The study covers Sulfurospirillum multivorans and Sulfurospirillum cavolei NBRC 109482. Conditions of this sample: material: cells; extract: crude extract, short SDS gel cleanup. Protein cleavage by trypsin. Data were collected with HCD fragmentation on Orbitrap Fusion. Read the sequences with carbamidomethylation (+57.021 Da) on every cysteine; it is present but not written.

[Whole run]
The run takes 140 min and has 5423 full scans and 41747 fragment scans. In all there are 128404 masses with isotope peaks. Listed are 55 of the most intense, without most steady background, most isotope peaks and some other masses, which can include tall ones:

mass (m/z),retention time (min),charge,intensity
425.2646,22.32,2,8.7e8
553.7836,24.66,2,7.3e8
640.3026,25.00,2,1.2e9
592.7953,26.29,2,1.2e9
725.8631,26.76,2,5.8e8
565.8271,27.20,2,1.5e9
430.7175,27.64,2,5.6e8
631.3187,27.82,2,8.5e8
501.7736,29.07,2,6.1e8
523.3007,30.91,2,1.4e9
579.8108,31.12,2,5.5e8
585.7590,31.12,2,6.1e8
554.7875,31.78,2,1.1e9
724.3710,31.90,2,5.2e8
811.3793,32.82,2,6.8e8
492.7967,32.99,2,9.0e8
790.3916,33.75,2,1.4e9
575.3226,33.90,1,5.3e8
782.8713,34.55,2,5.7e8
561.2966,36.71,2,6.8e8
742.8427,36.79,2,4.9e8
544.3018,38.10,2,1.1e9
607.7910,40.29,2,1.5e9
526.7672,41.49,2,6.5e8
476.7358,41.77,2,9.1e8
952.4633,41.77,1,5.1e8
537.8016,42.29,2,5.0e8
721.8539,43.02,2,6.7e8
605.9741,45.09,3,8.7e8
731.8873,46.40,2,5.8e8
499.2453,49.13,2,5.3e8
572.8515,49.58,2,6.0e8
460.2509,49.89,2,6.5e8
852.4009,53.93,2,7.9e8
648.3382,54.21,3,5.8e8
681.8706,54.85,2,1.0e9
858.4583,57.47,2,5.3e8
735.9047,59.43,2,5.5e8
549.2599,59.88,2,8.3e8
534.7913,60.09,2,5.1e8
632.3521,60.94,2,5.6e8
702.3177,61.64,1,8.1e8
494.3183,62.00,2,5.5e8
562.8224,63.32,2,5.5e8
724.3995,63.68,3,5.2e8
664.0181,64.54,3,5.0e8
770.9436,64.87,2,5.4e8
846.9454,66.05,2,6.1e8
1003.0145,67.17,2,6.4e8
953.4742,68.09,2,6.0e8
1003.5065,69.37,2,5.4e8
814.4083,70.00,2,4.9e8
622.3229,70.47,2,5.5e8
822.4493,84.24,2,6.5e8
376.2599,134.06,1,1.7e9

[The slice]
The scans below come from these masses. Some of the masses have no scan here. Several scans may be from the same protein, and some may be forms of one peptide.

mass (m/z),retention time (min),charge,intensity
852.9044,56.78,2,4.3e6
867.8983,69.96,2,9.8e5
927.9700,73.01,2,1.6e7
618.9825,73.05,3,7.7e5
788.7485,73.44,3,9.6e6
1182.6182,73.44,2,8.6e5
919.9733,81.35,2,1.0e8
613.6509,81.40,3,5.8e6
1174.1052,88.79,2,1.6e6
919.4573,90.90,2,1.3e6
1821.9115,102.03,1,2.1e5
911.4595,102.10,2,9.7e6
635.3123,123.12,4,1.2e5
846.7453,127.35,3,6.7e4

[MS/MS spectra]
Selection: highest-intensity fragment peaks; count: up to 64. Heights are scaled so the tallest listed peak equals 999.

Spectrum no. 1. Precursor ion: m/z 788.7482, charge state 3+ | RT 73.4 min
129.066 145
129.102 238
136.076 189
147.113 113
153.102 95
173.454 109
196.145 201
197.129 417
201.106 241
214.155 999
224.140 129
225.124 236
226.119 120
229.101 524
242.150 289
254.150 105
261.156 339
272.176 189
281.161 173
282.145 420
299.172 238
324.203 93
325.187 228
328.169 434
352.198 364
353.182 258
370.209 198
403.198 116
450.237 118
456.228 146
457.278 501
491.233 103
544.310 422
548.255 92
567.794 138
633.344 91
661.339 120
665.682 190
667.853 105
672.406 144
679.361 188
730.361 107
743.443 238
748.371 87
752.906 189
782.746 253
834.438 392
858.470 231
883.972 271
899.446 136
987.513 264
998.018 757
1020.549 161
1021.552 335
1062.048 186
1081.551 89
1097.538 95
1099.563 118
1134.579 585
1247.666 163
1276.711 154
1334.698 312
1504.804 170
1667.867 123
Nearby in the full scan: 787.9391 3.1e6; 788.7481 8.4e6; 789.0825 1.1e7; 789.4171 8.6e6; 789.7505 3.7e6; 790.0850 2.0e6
Top candidate: QIGAPMVYGLSIFEDAKSPVNK, firm, 99%
Protein: Extracellular solute-binding protein, family 1 (SMUL_2868, A0AA86ANI4)
Peak assignments:
214.155  a2
998.018  y18^2
1134.579  y10
229.101  internal PM
457.278  y4
328.169  internal PMV
544.310  y5
282.145  b3-17
197.129  internal PV
834.438  y15^2
352.198  b4-18
261.156  y2
1334.698  y12
242.150  b2
883.972  y16^2
987.513  y9
353.182  b4-17
782.746  precursor-18^3
201.106  internal PM-28
299.172  b3
743.443  y7
129.102  y1-18
225.124  b2-17
858.470  y8
370.209  b4
752.906  y14^2
136.076  immonium Y
679.361  b7-18
1062.048  y20^2
281.161  b3-18
1504.804  y14
1247.666  y11
129.066  internal GA
672.406  y6
567.794  y10^2
899.446  b9-18
224.140  b2-18
1667.867  y15
661.339  internal PMVYGL
226.119  internal GAP
1099.563  b11-18
450.237  b5-17
147.113  y1
667.853  y12^2
491.233  internal PMVY
548.255  internal PMVYG

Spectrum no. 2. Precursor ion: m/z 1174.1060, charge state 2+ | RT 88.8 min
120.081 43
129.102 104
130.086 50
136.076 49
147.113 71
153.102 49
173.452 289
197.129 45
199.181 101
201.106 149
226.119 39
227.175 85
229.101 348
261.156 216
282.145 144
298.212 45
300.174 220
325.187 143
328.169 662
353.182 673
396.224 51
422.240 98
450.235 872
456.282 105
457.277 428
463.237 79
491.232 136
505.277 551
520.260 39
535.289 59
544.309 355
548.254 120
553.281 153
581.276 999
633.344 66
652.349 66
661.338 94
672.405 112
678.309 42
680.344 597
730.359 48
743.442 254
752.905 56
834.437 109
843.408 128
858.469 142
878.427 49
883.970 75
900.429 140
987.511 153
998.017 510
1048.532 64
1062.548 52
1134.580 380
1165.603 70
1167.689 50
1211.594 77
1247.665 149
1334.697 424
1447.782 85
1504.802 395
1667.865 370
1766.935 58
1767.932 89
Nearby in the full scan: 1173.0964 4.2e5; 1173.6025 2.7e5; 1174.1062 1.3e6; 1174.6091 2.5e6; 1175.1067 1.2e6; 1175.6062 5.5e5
Relative to scan 1, the neutral mass is about 17.03 Da lighter. Recurring here: scan 1's y11, y12, y14, y14^2, y15, y15^2, y16^2 and y18^2. Moved by the same mass: scan 1's b3 to 282.145, b4 to 353.182.
Top candidate: (-17.03)-QIGAPMVYGLSIFEDAKSPVNK, firm, 99%
Protein: Extracellular solute-binding protein, family 1 (SMUL_2868, A0AA86ANI4)
Peak assignments:
581.276  b6
450.235  b5
353.182  b4
328.169  internal PMV
680.344  b7
998.017  y18^2
457.277  y4
1334.697  y12
1504.802  y14
1134.580  y10
1667.865  y15
544.309  y5
229.101  internal PM
743.442  y7
261.156  y2
553.281  a6
987.511  y9
201.106  internal PM-28
1247.665  y11
282.145  b3
325.187  a4
858.469  y8
900.429  b9
491.232  internal PMVY
843.408  b8
548.254  internal PMVYG
672.405  y6
834.437  y15^2
129.102  y1-18
422.240  a5
661.338  internal PMVYGL
1767.932  y16 13C
1447.782  y13
883.970  y16^2
147.113  y1
652.349  a7
1766.935  y16
752.905  y14^2
130.086  y1-17
136.076  immonium Y
197.129  a2
120.081  immonium F
226.119  internal GAP

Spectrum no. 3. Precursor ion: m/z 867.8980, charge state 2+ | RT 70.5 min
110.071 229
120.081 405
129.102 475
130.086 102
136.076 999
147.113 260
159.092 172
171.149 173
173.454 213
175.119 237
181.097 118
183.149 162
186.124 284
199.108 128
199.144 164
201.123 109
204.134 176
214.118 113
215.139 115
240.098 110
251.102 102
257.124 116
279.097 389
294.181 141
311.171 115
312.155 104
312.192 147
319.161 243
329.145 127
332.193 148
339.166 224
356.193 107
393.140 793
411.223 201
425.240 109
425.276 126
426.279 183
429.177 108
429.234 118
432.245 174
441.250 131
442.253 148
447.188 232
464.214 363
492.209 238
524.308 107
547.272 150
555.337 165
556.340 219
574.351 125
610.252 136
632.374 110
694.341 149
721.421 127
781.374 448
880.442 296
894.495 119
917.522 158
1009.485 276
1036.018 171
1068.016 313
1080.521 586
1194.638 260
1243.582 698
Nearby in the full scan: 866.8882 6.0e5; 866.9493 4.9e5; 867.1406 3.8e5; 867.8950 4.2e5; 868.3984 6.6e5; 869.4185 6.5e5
Top candidate: YDNVYAEVSFDIDGK, firm, 99%
Protein: Extracellular solute-binding protein, family 1 (SMUL_2868, A0AA86ANI4)
Peak assignments:
136.076  immonium Y
393.140  b3
1243.582  y11
1080.521  y10
129.102  y1-18
781.374  y7
120.081  immonium F
279.097  b2
464.214  a4
880.442  y8
186.124  y2-18
1009.485  y9
147.113  y1
319.161  y3
492.209  b4
204.134  y2
432.245  y4
547.272  y5
694.341  y6
329.145  internal DNV
214.118  internal NV
130.086  y1-17
251.102  a2

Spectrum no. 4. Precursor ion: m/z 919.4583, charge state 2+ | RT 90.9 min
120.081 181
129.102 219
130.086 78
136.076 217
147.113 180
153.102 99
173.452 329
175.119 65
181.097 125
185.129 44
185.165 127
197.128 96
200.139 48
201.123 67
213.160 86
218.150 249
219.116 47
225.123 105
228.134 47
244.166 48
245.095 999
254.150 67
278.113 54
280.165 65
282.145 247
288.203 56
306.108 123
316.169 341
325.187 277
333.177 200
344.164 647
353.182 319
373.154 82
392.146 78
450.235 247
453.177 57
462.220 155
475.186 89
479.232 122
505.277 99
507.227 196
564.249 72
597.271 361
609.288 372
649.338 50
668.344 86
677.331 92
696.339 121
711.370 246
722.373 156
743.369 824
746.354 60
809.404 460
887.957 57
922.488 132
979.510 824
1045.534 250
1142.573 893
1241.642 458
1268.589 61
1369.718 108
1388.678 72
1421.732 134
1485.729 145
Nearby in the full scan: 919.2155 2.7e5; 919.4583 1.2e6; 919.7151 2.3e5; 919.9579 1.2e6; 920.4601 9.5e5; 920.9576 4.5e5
Compared with scan 2, the neutral mass is about 509.30 Da lighter. The peaks in common include that scan's b3, b4, b5 and y1. Shifted by that mass, divided by the ion's charge: that scan's y18^2 to 743.369 (y13^2 here).
Top candidate: (-17.03)-QIGAPM(+15.99)VYGLSIFEDAK, firm, 99%
Protein: Extracellular solute-binding protein, family 1 (SMUL_2868, A0AA86ANI4)
Peak assignments:
245.095  internal PM(+15.99)
1142.573  y10
743.369  y13^2
979.510  y9
344.164  internal PM(+15.99)V
809.404  y7
1241.642  y11
609.288  y5
597.271  b6
353.182  b4
325.187  a4
218.150  y2
282.145  b3
450.235  b5
711.370  y13-64^2
129.102  y1-18
136.076  immonium Y
333.177  y3
507.227  internal PM(+15.99)VY
120.081  immonium F
147.113  y1
722.373  y6
462.220  y4
1485.729  y13
1421.732  y13-64
922.488  y8
696.339  b7
225.123  b2
197.128  a2
677.331  internal PM(+15.99)VYGL
668.344  a7
373.154  internal GAPM(+15.99)
392.146  internal FED
130.086  y1-17
1388.678  y12
564.249  internal PM(+15.99)VYG
201.123  y2-17
254.150  a3
200.139  y2-18

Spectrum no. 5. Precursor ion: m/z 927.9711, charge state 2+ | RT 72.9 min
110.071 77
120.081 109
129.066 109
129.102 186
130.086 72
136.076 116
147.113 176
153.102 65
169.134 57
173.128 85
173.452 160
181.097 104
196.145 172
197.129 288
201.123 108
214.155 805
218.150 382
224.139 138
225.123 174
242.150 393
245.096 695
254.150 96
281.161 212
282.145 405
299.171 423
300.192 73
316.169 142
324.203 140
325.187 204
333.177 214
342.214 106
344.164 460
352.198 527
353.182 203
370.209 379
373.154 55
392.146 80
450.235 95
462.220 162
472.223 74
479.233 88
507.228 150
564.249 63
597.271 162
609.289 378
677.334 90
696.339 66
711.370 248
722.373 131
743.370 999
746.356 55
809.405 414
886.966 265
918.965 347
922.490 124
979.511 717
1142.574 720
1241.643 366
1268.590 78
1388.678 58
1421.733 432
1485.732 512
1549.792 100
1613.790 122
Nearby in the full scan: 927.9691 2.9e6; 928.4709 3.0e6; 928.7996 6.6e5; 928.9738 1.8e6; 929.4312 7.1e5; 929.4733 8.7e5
Relative to scan 4, this peptide measures about 17.03 Da heavier. Recurring here: scan 4's y7, y8, y9, y10, y11, y12, y13 and y13^2. Shifted by that mass: scan 4's b2 to 242.150, b3 to 299.171, b4 to 370.209.
Top candidate: QIGAPM(+15.99)VYGLSIFEDAK, firm, 99%
Protein: Extracellular solute-binding protein, family 1 (SMUL_2868, A0AA86ANI4)
Peak assignments:
743.370  y13^2
214.155  a2
1142.574  y10
979.511  y9
245.096  internal PM(+15.99)
352.198  b4-18
1485.732  y13
344.164  internal PM(+15.99)V
1421.733  y13-64
299.171  b3
809.405  y7
282.145  b3-17
242.150  b2
218.150  y2
370.209  b4
609.289  y5
1241.643  y11
918.965  precursor-18^2
711.370  y13-64^2
333.177  y3
281.161  b3-18
353.182  b4-17
129.102  y1-18
147.113  y1
225.123  b2-17
462.220  y4
597.271  b6-17
507.228  internal PM(+15.99)VY
224.139  b2-18
722.373  y6
922.490  y8
1613.790  y15
136.076  immonium Y
129.066  internal GA
120.081  immonium F
201.123  y2-17
342.214  a4
1549.792  y15-64
450.235  b5-17
677.334  internal PM(+15.99)VYGL
392.146  internal FED
130.086  y1-17
696.339  b7-17
564.249  internal PM(+15.99)VYG
1388.678  y12
373.154  internal GAPM(+15.99)

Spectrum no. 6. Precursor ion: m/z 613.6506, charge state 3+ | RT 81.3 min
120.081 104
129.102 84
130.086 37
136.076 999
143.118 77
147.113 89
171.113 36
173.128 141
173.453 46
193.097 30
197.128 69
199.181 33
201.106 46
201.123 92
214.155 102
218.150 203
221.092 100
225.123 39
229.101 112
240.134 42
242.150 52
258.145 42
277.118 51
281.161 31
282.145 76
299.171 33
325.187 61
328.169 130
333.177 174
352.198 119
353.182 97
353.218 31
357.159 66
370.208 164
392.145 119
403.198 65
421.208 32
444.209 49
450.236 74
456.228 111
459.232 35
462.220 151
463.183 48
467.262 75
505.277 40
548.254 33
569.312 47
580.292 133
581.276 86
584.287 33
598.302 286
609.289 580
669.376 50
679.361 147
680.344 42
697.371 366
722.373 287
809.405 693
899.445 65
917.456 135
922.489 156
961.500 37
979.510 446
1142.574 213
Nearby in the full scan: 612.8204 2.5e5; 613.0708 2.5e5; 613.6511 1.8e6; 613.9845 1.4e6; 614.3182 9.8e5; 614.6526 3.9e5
Against scan 5, this peptide measures about 16.00 Da lighter. Recurring here: scan 5's y3, y4, y5, y6, y7, y8, y9 and y10.
Top candidate: QIGAPMVYGLSIFEDAK, firm, 99%
Protein: Extracellular solute-binding protein, family 1 (SMUL_2868, A0AA86ANI4)
Peak assignments:
136.076  immonium Y
809.405  y7
609.289  y5
979.510  y9
697.371  b7
722.373  y6
598.302  b6
1142.574  y10
218.150  y2
333.177  y3
370.208  b4
922.489  y8
462.220  y4
679.361  b7-18
917.456  b9
580.292  b6-18
328.169  internal PMV
392.145  internal FED
352.198  b4-18
229.101  internal PM
120.081  immonium F
214.155  a2
221.092  internal YG
353.182  b4-17
201.123  y2-17
147.113  y1
581.276  b6-17
129.102  y1-18
143.118  internal IG-28
282.145  b3-17
467.262  b5
450.236  b5-17
357.159  internal GAPM
899.445  b9-18
242.150  b2
277.118  internal FE
669.376  a7
444.209  y4-18
463.183  internal FEDA
201.106  internal PM-28
240.134  internal GLS-18
680.344  b7-17
258.145  internal GLS
225.123  b2-17
130.086  y1-17
961.500  y9-18
171.113  internal IG
299.171  b3
548.254  internal PMVYG
421.208  internal YGLS
281.161  b3-18
193.097  internal YG-28

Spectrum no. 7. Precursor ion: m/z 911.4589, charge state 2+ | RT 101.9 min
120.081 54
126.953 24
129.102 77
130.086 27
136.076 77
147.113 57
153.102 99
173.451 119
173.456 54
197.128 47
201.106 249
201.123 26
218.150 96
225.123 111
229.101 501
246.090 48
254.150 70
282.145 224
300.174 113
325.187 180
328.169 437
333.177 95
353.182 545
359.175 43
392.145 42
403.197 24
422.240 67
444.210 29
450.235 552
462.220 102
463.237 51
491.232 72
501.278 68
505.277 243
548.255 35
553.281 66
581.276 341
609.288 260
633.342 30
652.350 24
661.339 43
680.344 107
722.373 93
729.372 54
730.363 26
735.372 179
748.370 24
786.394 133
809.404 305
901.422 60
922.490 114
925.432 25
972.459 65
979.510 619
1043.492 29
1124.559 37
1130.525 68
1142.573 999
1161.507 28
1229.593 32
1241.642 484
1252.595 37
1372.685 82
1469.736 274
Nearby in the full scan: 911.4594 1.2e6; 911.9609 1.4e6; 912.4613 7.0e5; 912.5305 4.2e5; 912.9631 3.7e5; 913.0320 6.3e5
Relative to scan 4, this peptide measures about 16.00 Da lighter. Recurring here: that scan's y4, y5, y6, y7, y8, y9, y10 and y11. Shifted by that mass, divided by the ion's charge: that scan's b6 to 581.276, b7 to 680.344, y12 to 1372.685, y13 to 1469.736, y13^2 to 735.372.
Top candidate: (-17.03)-QIGAPMVYGLSIFEDAK, firm, 99%
Protein: Extracellular solute-binding protein, family 1 (SMUL_2868, A0AA86ANI4)
Peak assignments:
1142.573  y10
979.510  y9
450.235  b5
353.182  b4
229.101  internal PM
1241.642  y11
328.169  internal PMV
581.276  b6
809.404  y7
1469.736  y13
609.288  y5
201.106  internal PM-28
282.145  b3
325.187  a4
735.372  y13^2
922.490  y8
225.123  b2
680.344  b7
462.220  y4
218.150  y2
333.177  y3
722.373  y6
1372.685  y12
129.102  y1-18
136.076  immonium Y
491.232  internal PMVY
254.150  a3
422.240  a5
553.281  a6
147.113  y1
120.081  immonium F
197.128  a2
661.339  internal PMVYGL
392.145  internal FED
1124.559  y10-18
548.255  internal PMVYG
444.210  y4-18
130.086  y1-17
201.123  y2-17
652.350  a7

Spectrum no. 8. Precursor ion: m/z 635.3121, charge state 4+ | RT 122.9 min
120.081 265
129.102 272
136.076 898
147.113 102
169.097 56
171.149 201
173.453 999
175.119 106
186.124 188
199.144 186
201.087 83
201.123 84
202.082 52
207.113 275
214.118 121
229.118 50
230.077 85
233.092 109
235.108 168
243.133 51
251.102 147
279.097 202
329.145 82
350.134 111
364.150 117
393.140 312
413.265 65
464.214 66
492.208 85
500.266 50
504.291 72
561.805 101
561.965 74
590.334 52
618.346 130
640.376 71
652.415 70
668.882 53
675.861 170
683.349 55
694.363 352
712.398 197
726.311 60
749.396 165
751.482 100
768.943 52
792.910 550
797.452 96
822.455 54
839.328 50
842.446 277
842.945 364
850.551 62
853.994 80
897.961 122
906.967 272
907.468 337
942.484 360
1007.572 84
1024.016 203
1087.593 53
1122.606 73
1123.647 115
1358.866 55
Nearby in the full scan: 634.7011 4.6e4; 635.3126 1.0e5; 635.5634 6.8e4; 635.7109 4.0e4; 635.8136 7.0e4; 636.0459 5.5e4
Relative to scan 3, this peptide measures about 803.44 Da heavier. Shared peaks include scan 3's b2, b3 and b4. Shifted by that mass: scan 3's y2 to 1007.572 (y9 here), y3 to 1122.606 (y10 here).
Top candidate: YDNVYAEVSFDIDGKKPGHVER, firm, 99%
Protein: Extracellular solute-binding protein, family 1 (SMUL_2868, A0AA86ANI4)
Peak assignments:
136.076  immonium Y
792.910  y14^2
842.945  y15^2 13C
942.484  y17^2
694.363  y6
907.468  y16^2 13C
393.140  b3
842.446  y15^2
207.113  internal YA-28
906.967  y16^2
120.081  immonium F
1024.016  y18^2
279.097  b2
186.124  internal GK
675.861  y12^2
235.108  internal YA
749.396  y13^2
251.102  a2
618.346  y11^2
897.961  y16-18^2
214.118  internal NV
364.150  internal YAE
350.134  internal SFD
175.119  y1
561.805  y10^2
230.077  internal DN
492.208  b4
201.123  internal EV-28
1007.572  y9
201.087  internal AE
329.145  internal DNV
561.965  y15^3
1122.606  y10
504.291  y9^2
464.214  a4
726.311  b6
822.455  y7
202.082  internal DN-28
229.118  internal EV

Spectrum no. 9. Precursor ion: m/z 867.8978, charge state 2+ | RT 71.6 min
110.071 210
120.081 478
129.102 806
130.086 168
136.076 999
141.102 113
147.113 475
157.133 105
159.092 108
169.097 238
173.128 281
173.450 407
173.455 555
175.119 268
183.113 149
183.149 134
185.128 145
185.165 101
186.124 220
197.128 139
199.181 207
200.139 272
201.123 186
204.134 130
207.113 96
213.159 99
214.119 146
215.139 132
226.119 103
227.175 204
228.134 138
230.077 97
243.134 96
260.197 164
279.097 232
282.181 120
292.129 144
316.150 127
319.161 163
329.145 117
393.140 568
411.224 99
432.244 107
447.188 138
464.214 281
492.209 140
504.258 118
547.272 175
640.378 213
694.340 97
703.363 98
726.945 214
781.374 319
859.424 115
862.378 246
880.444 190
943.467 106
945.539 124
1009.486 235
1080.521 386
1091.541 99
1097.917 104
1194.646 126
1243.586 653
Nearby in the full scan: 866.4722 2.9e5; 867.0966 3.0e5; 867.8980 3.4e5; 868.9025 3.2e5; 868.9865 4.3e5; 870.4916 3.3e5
Same precursor as scan 3. Recurring here: scan 3's y4, y5, y6, y7, y8, y9, y10 and y11.
Top candidate: YDNVYAEVSFDIDGK, firm, 99%
Protein: Extracellular solute-binding protein, family 1 (SMUL_2868, A0AA86ANI4)
Peak assignments:
136.076  immonium Y
129.102  y1-18
1243.586  y11
393.140  b3
120.081  immonium F
147.113  y1
1080.521  y10
781.374  y7
464.214  a4
1009.486  y9
279.097  b2
186.124  y2-18
880.444  y8
547.272  y5
130.086  y1-17
319.161  y3
492.209  b4
204.134  y2
316.150  internal EVS
329.145  internal DNV
432.244  y4
694.340  y6

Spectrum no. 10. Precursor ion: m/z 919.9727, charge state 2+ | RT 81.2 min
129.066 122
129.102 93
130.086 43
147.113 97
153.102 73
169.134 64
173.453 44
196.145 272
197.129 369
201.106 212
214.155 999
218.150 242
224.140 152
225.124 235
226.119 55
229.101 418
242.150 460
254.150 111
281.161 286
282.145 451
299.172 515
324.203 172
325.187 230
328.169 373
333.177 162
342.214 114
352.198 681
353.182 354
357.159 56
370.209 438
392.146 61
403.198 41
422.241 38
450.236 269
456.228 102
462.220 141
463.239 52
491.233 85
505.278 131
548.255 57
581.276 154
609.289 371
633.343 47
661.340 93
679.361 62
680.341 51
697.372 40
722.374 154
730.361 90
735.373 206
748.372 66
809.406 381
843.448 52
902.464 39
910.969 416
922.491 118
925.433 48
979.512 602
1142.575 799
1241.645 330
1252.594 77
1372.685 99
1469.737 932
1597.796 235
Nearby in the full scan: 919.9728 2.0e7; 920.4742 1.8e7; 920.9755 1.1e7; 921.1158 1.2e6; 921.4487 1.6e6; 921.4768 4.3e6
The same neutral mass as scan 6, in a different charge state and at about the same time. Shared peaks include that scan's y3, y4, y5, y6, y7, y8, y9 and y10.
Top candidate: QIGAPMVYGLSIFEDAK, firm, 99%
Protein: Extracellular solute-binding protein, family 1 (SMUL_2868, A0AA86ANI4)
Peak assignments:
214.155  a2
1469.737  y13
1142.575  y10
352.198  b4-18
979.512  y9
299.172  b3
242.150  b2
282.145  b3-17
370.209  b4
229.101  internal PM
910.969  precursor-18^2
809.406  y7
328.169  internal PMV
609.289  y5
353.182  b4-17
1241.645  y11
281.161  b3-18
450.236  b5-17
218.150  y2
225.124  b2-17
1597.796  y15
201.106  internal PM-28
735.373  y13^2
333.177  y3
581.276  b6-17
722.374  y6
224.140  b2-18
462.220  y4
129.066  internal GA
922.491  y8
342.214  a4
1372.685  y12
147.113  y1
129.102  y1-18
661.340  internal PMVYGL
491.233  internal PMVY
679.361  b7-18
392.146  internal FED
548.255  internal PMVYG
357.159  internal GAPM
226.119  internal GAP
680.341  b7-17
130.086  y1-17
697.372  b7

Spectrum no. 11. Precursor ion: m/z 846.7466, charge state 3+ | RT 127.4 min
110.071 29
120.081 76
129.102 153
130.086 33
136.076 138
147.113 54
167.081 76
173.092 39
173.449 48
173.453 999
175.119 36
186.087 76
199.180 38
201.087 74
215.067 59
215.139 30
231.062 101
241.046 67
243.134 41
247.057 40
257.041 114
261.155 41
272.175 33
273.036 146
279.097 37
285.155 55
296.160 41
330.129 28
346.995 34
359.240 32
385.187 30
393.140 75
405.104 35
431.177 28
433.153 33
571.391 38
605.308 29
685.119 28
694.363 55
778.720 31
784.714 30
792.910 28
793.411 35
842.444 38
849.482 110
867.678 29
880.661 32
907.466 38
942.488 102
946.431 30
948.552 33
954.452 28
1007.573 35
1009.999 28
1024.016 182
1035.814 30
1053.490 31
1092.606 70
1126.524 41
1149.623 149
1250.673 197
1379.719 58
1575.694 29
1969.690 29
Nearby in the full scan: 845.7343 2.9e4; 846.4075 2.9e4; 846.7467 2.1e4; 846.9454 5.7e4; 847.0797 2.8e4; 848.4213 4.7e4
The same neutral mass as scan 8, in a different charge state, but 5 min later. Shared peaks include that scan's b3, y1, y6, y9, y14^2, y15^2, y17^2 and y18^2.
Top candidate: YDNVYAEVSFDIDGKKPGHVER, good, 90%
Protein: Extracellular solute-binding protein, family 1 (SMUL_2868, A0AA86ANI4)
Peak assignments:
1024.016  y18^2
136.076  immonium Y
942.488  y17^2
120.081  immonium F
393.140  b3
694.363  y6
842.444  y15^2
279.097  b2
175.119  y1
793.411  y14^2 13C
1007.573  y9
110.071  immonium H
792.910  y14^2
Likely co-fragmented peptide: EALETGGSVYDIVLAR, 2+, precursor 846.95. Ions: b2 201.087, y3 359.240, y5 571.391, y7 849.482, y8 948.552, y10 1092.606, y11 1149.623, y12 1250.673, y13 1379.719

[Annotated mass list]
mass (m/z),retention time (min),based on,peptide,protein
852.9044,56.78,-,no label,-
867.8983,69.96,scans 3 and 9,YDNVYAEVSFDIDGK,"Extracellular solute-binding protein, family 1 (A0AA86ANI4)"
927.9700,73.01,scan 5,QIGAPM(+15.99)VYGLSIFEDAK,"Extracellular solute-binding protein, family 1 (A0AA86ANI4)"
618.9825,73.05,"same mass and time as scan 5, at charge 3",QIGAPM(+15.99)VYGLSIFEDAK,"Extracellular solute-binding protein, family 1 (A0AA86ANI4)"
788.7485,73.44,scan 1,QIGAPMVYGLSIFEDAKSPVNK,"Extracellular solute-binding protein, family 1 (A0AA86ANI4)"
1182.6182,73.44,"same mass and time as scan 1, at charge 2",QIGAPMVYGLSIFEDAKSPVNK,"Extracellular solute-binding protein, family 1 (A0AA86ANI4)"
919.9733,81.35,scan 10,QIGAPMVYGLSIFEDAK,"Extracellular solute-binding protein, family 1 (A0AA86ANI4)"
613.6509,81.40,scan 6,QIGAPMVYGLSIFEDAK,"Extracellular solute-binding protein, family 1 (A0AA86ANI4)"
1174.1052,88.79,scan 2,(-17.03)-QIGAPMVYGLSIFEDAKSPVNK,"Extracellular solute-binding protein, family 1 (A0AA86ANI4)"
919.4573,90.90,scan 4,(-17.03)-QIGAPM(+15.99)VYGLSIFEDAK,"Extracellular solute-binding protein, family 1 (A0AA86ANI4)"
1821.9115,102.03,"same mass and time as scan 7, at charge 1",(-17.03)-QIGAPMVYGLSIFEDAK,"Extracellular solute-binding protein, family 1 (A0AA86ANI4)"
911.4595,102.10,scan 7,(-17.03)-QIGAPMVYGLSIFEDAK,"Extracellular solute-binding protein, family 1 (A0AA86ANI4)"
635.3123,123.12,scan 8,YDNVYAEVSFDIDGKKPGHVER,"Extracellular solute-binding protein, family 1 (A0AA86ANI4)"
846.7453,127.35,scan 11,YDNVYAEVSFDIDGKKPGHVER,"Extracellular solute-binding protein, family 1 (A0AA86ANI4)"

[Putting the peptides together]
- Scans 1, 2, 3, 4, 5, 6, 7, 8, 9, 10 and 11: 4 peptides of Extracellular solute-binding protein, family 1 (SMUL_2868, A0AA86ANI4). These scans cover residues 231-274 of its 316 residues.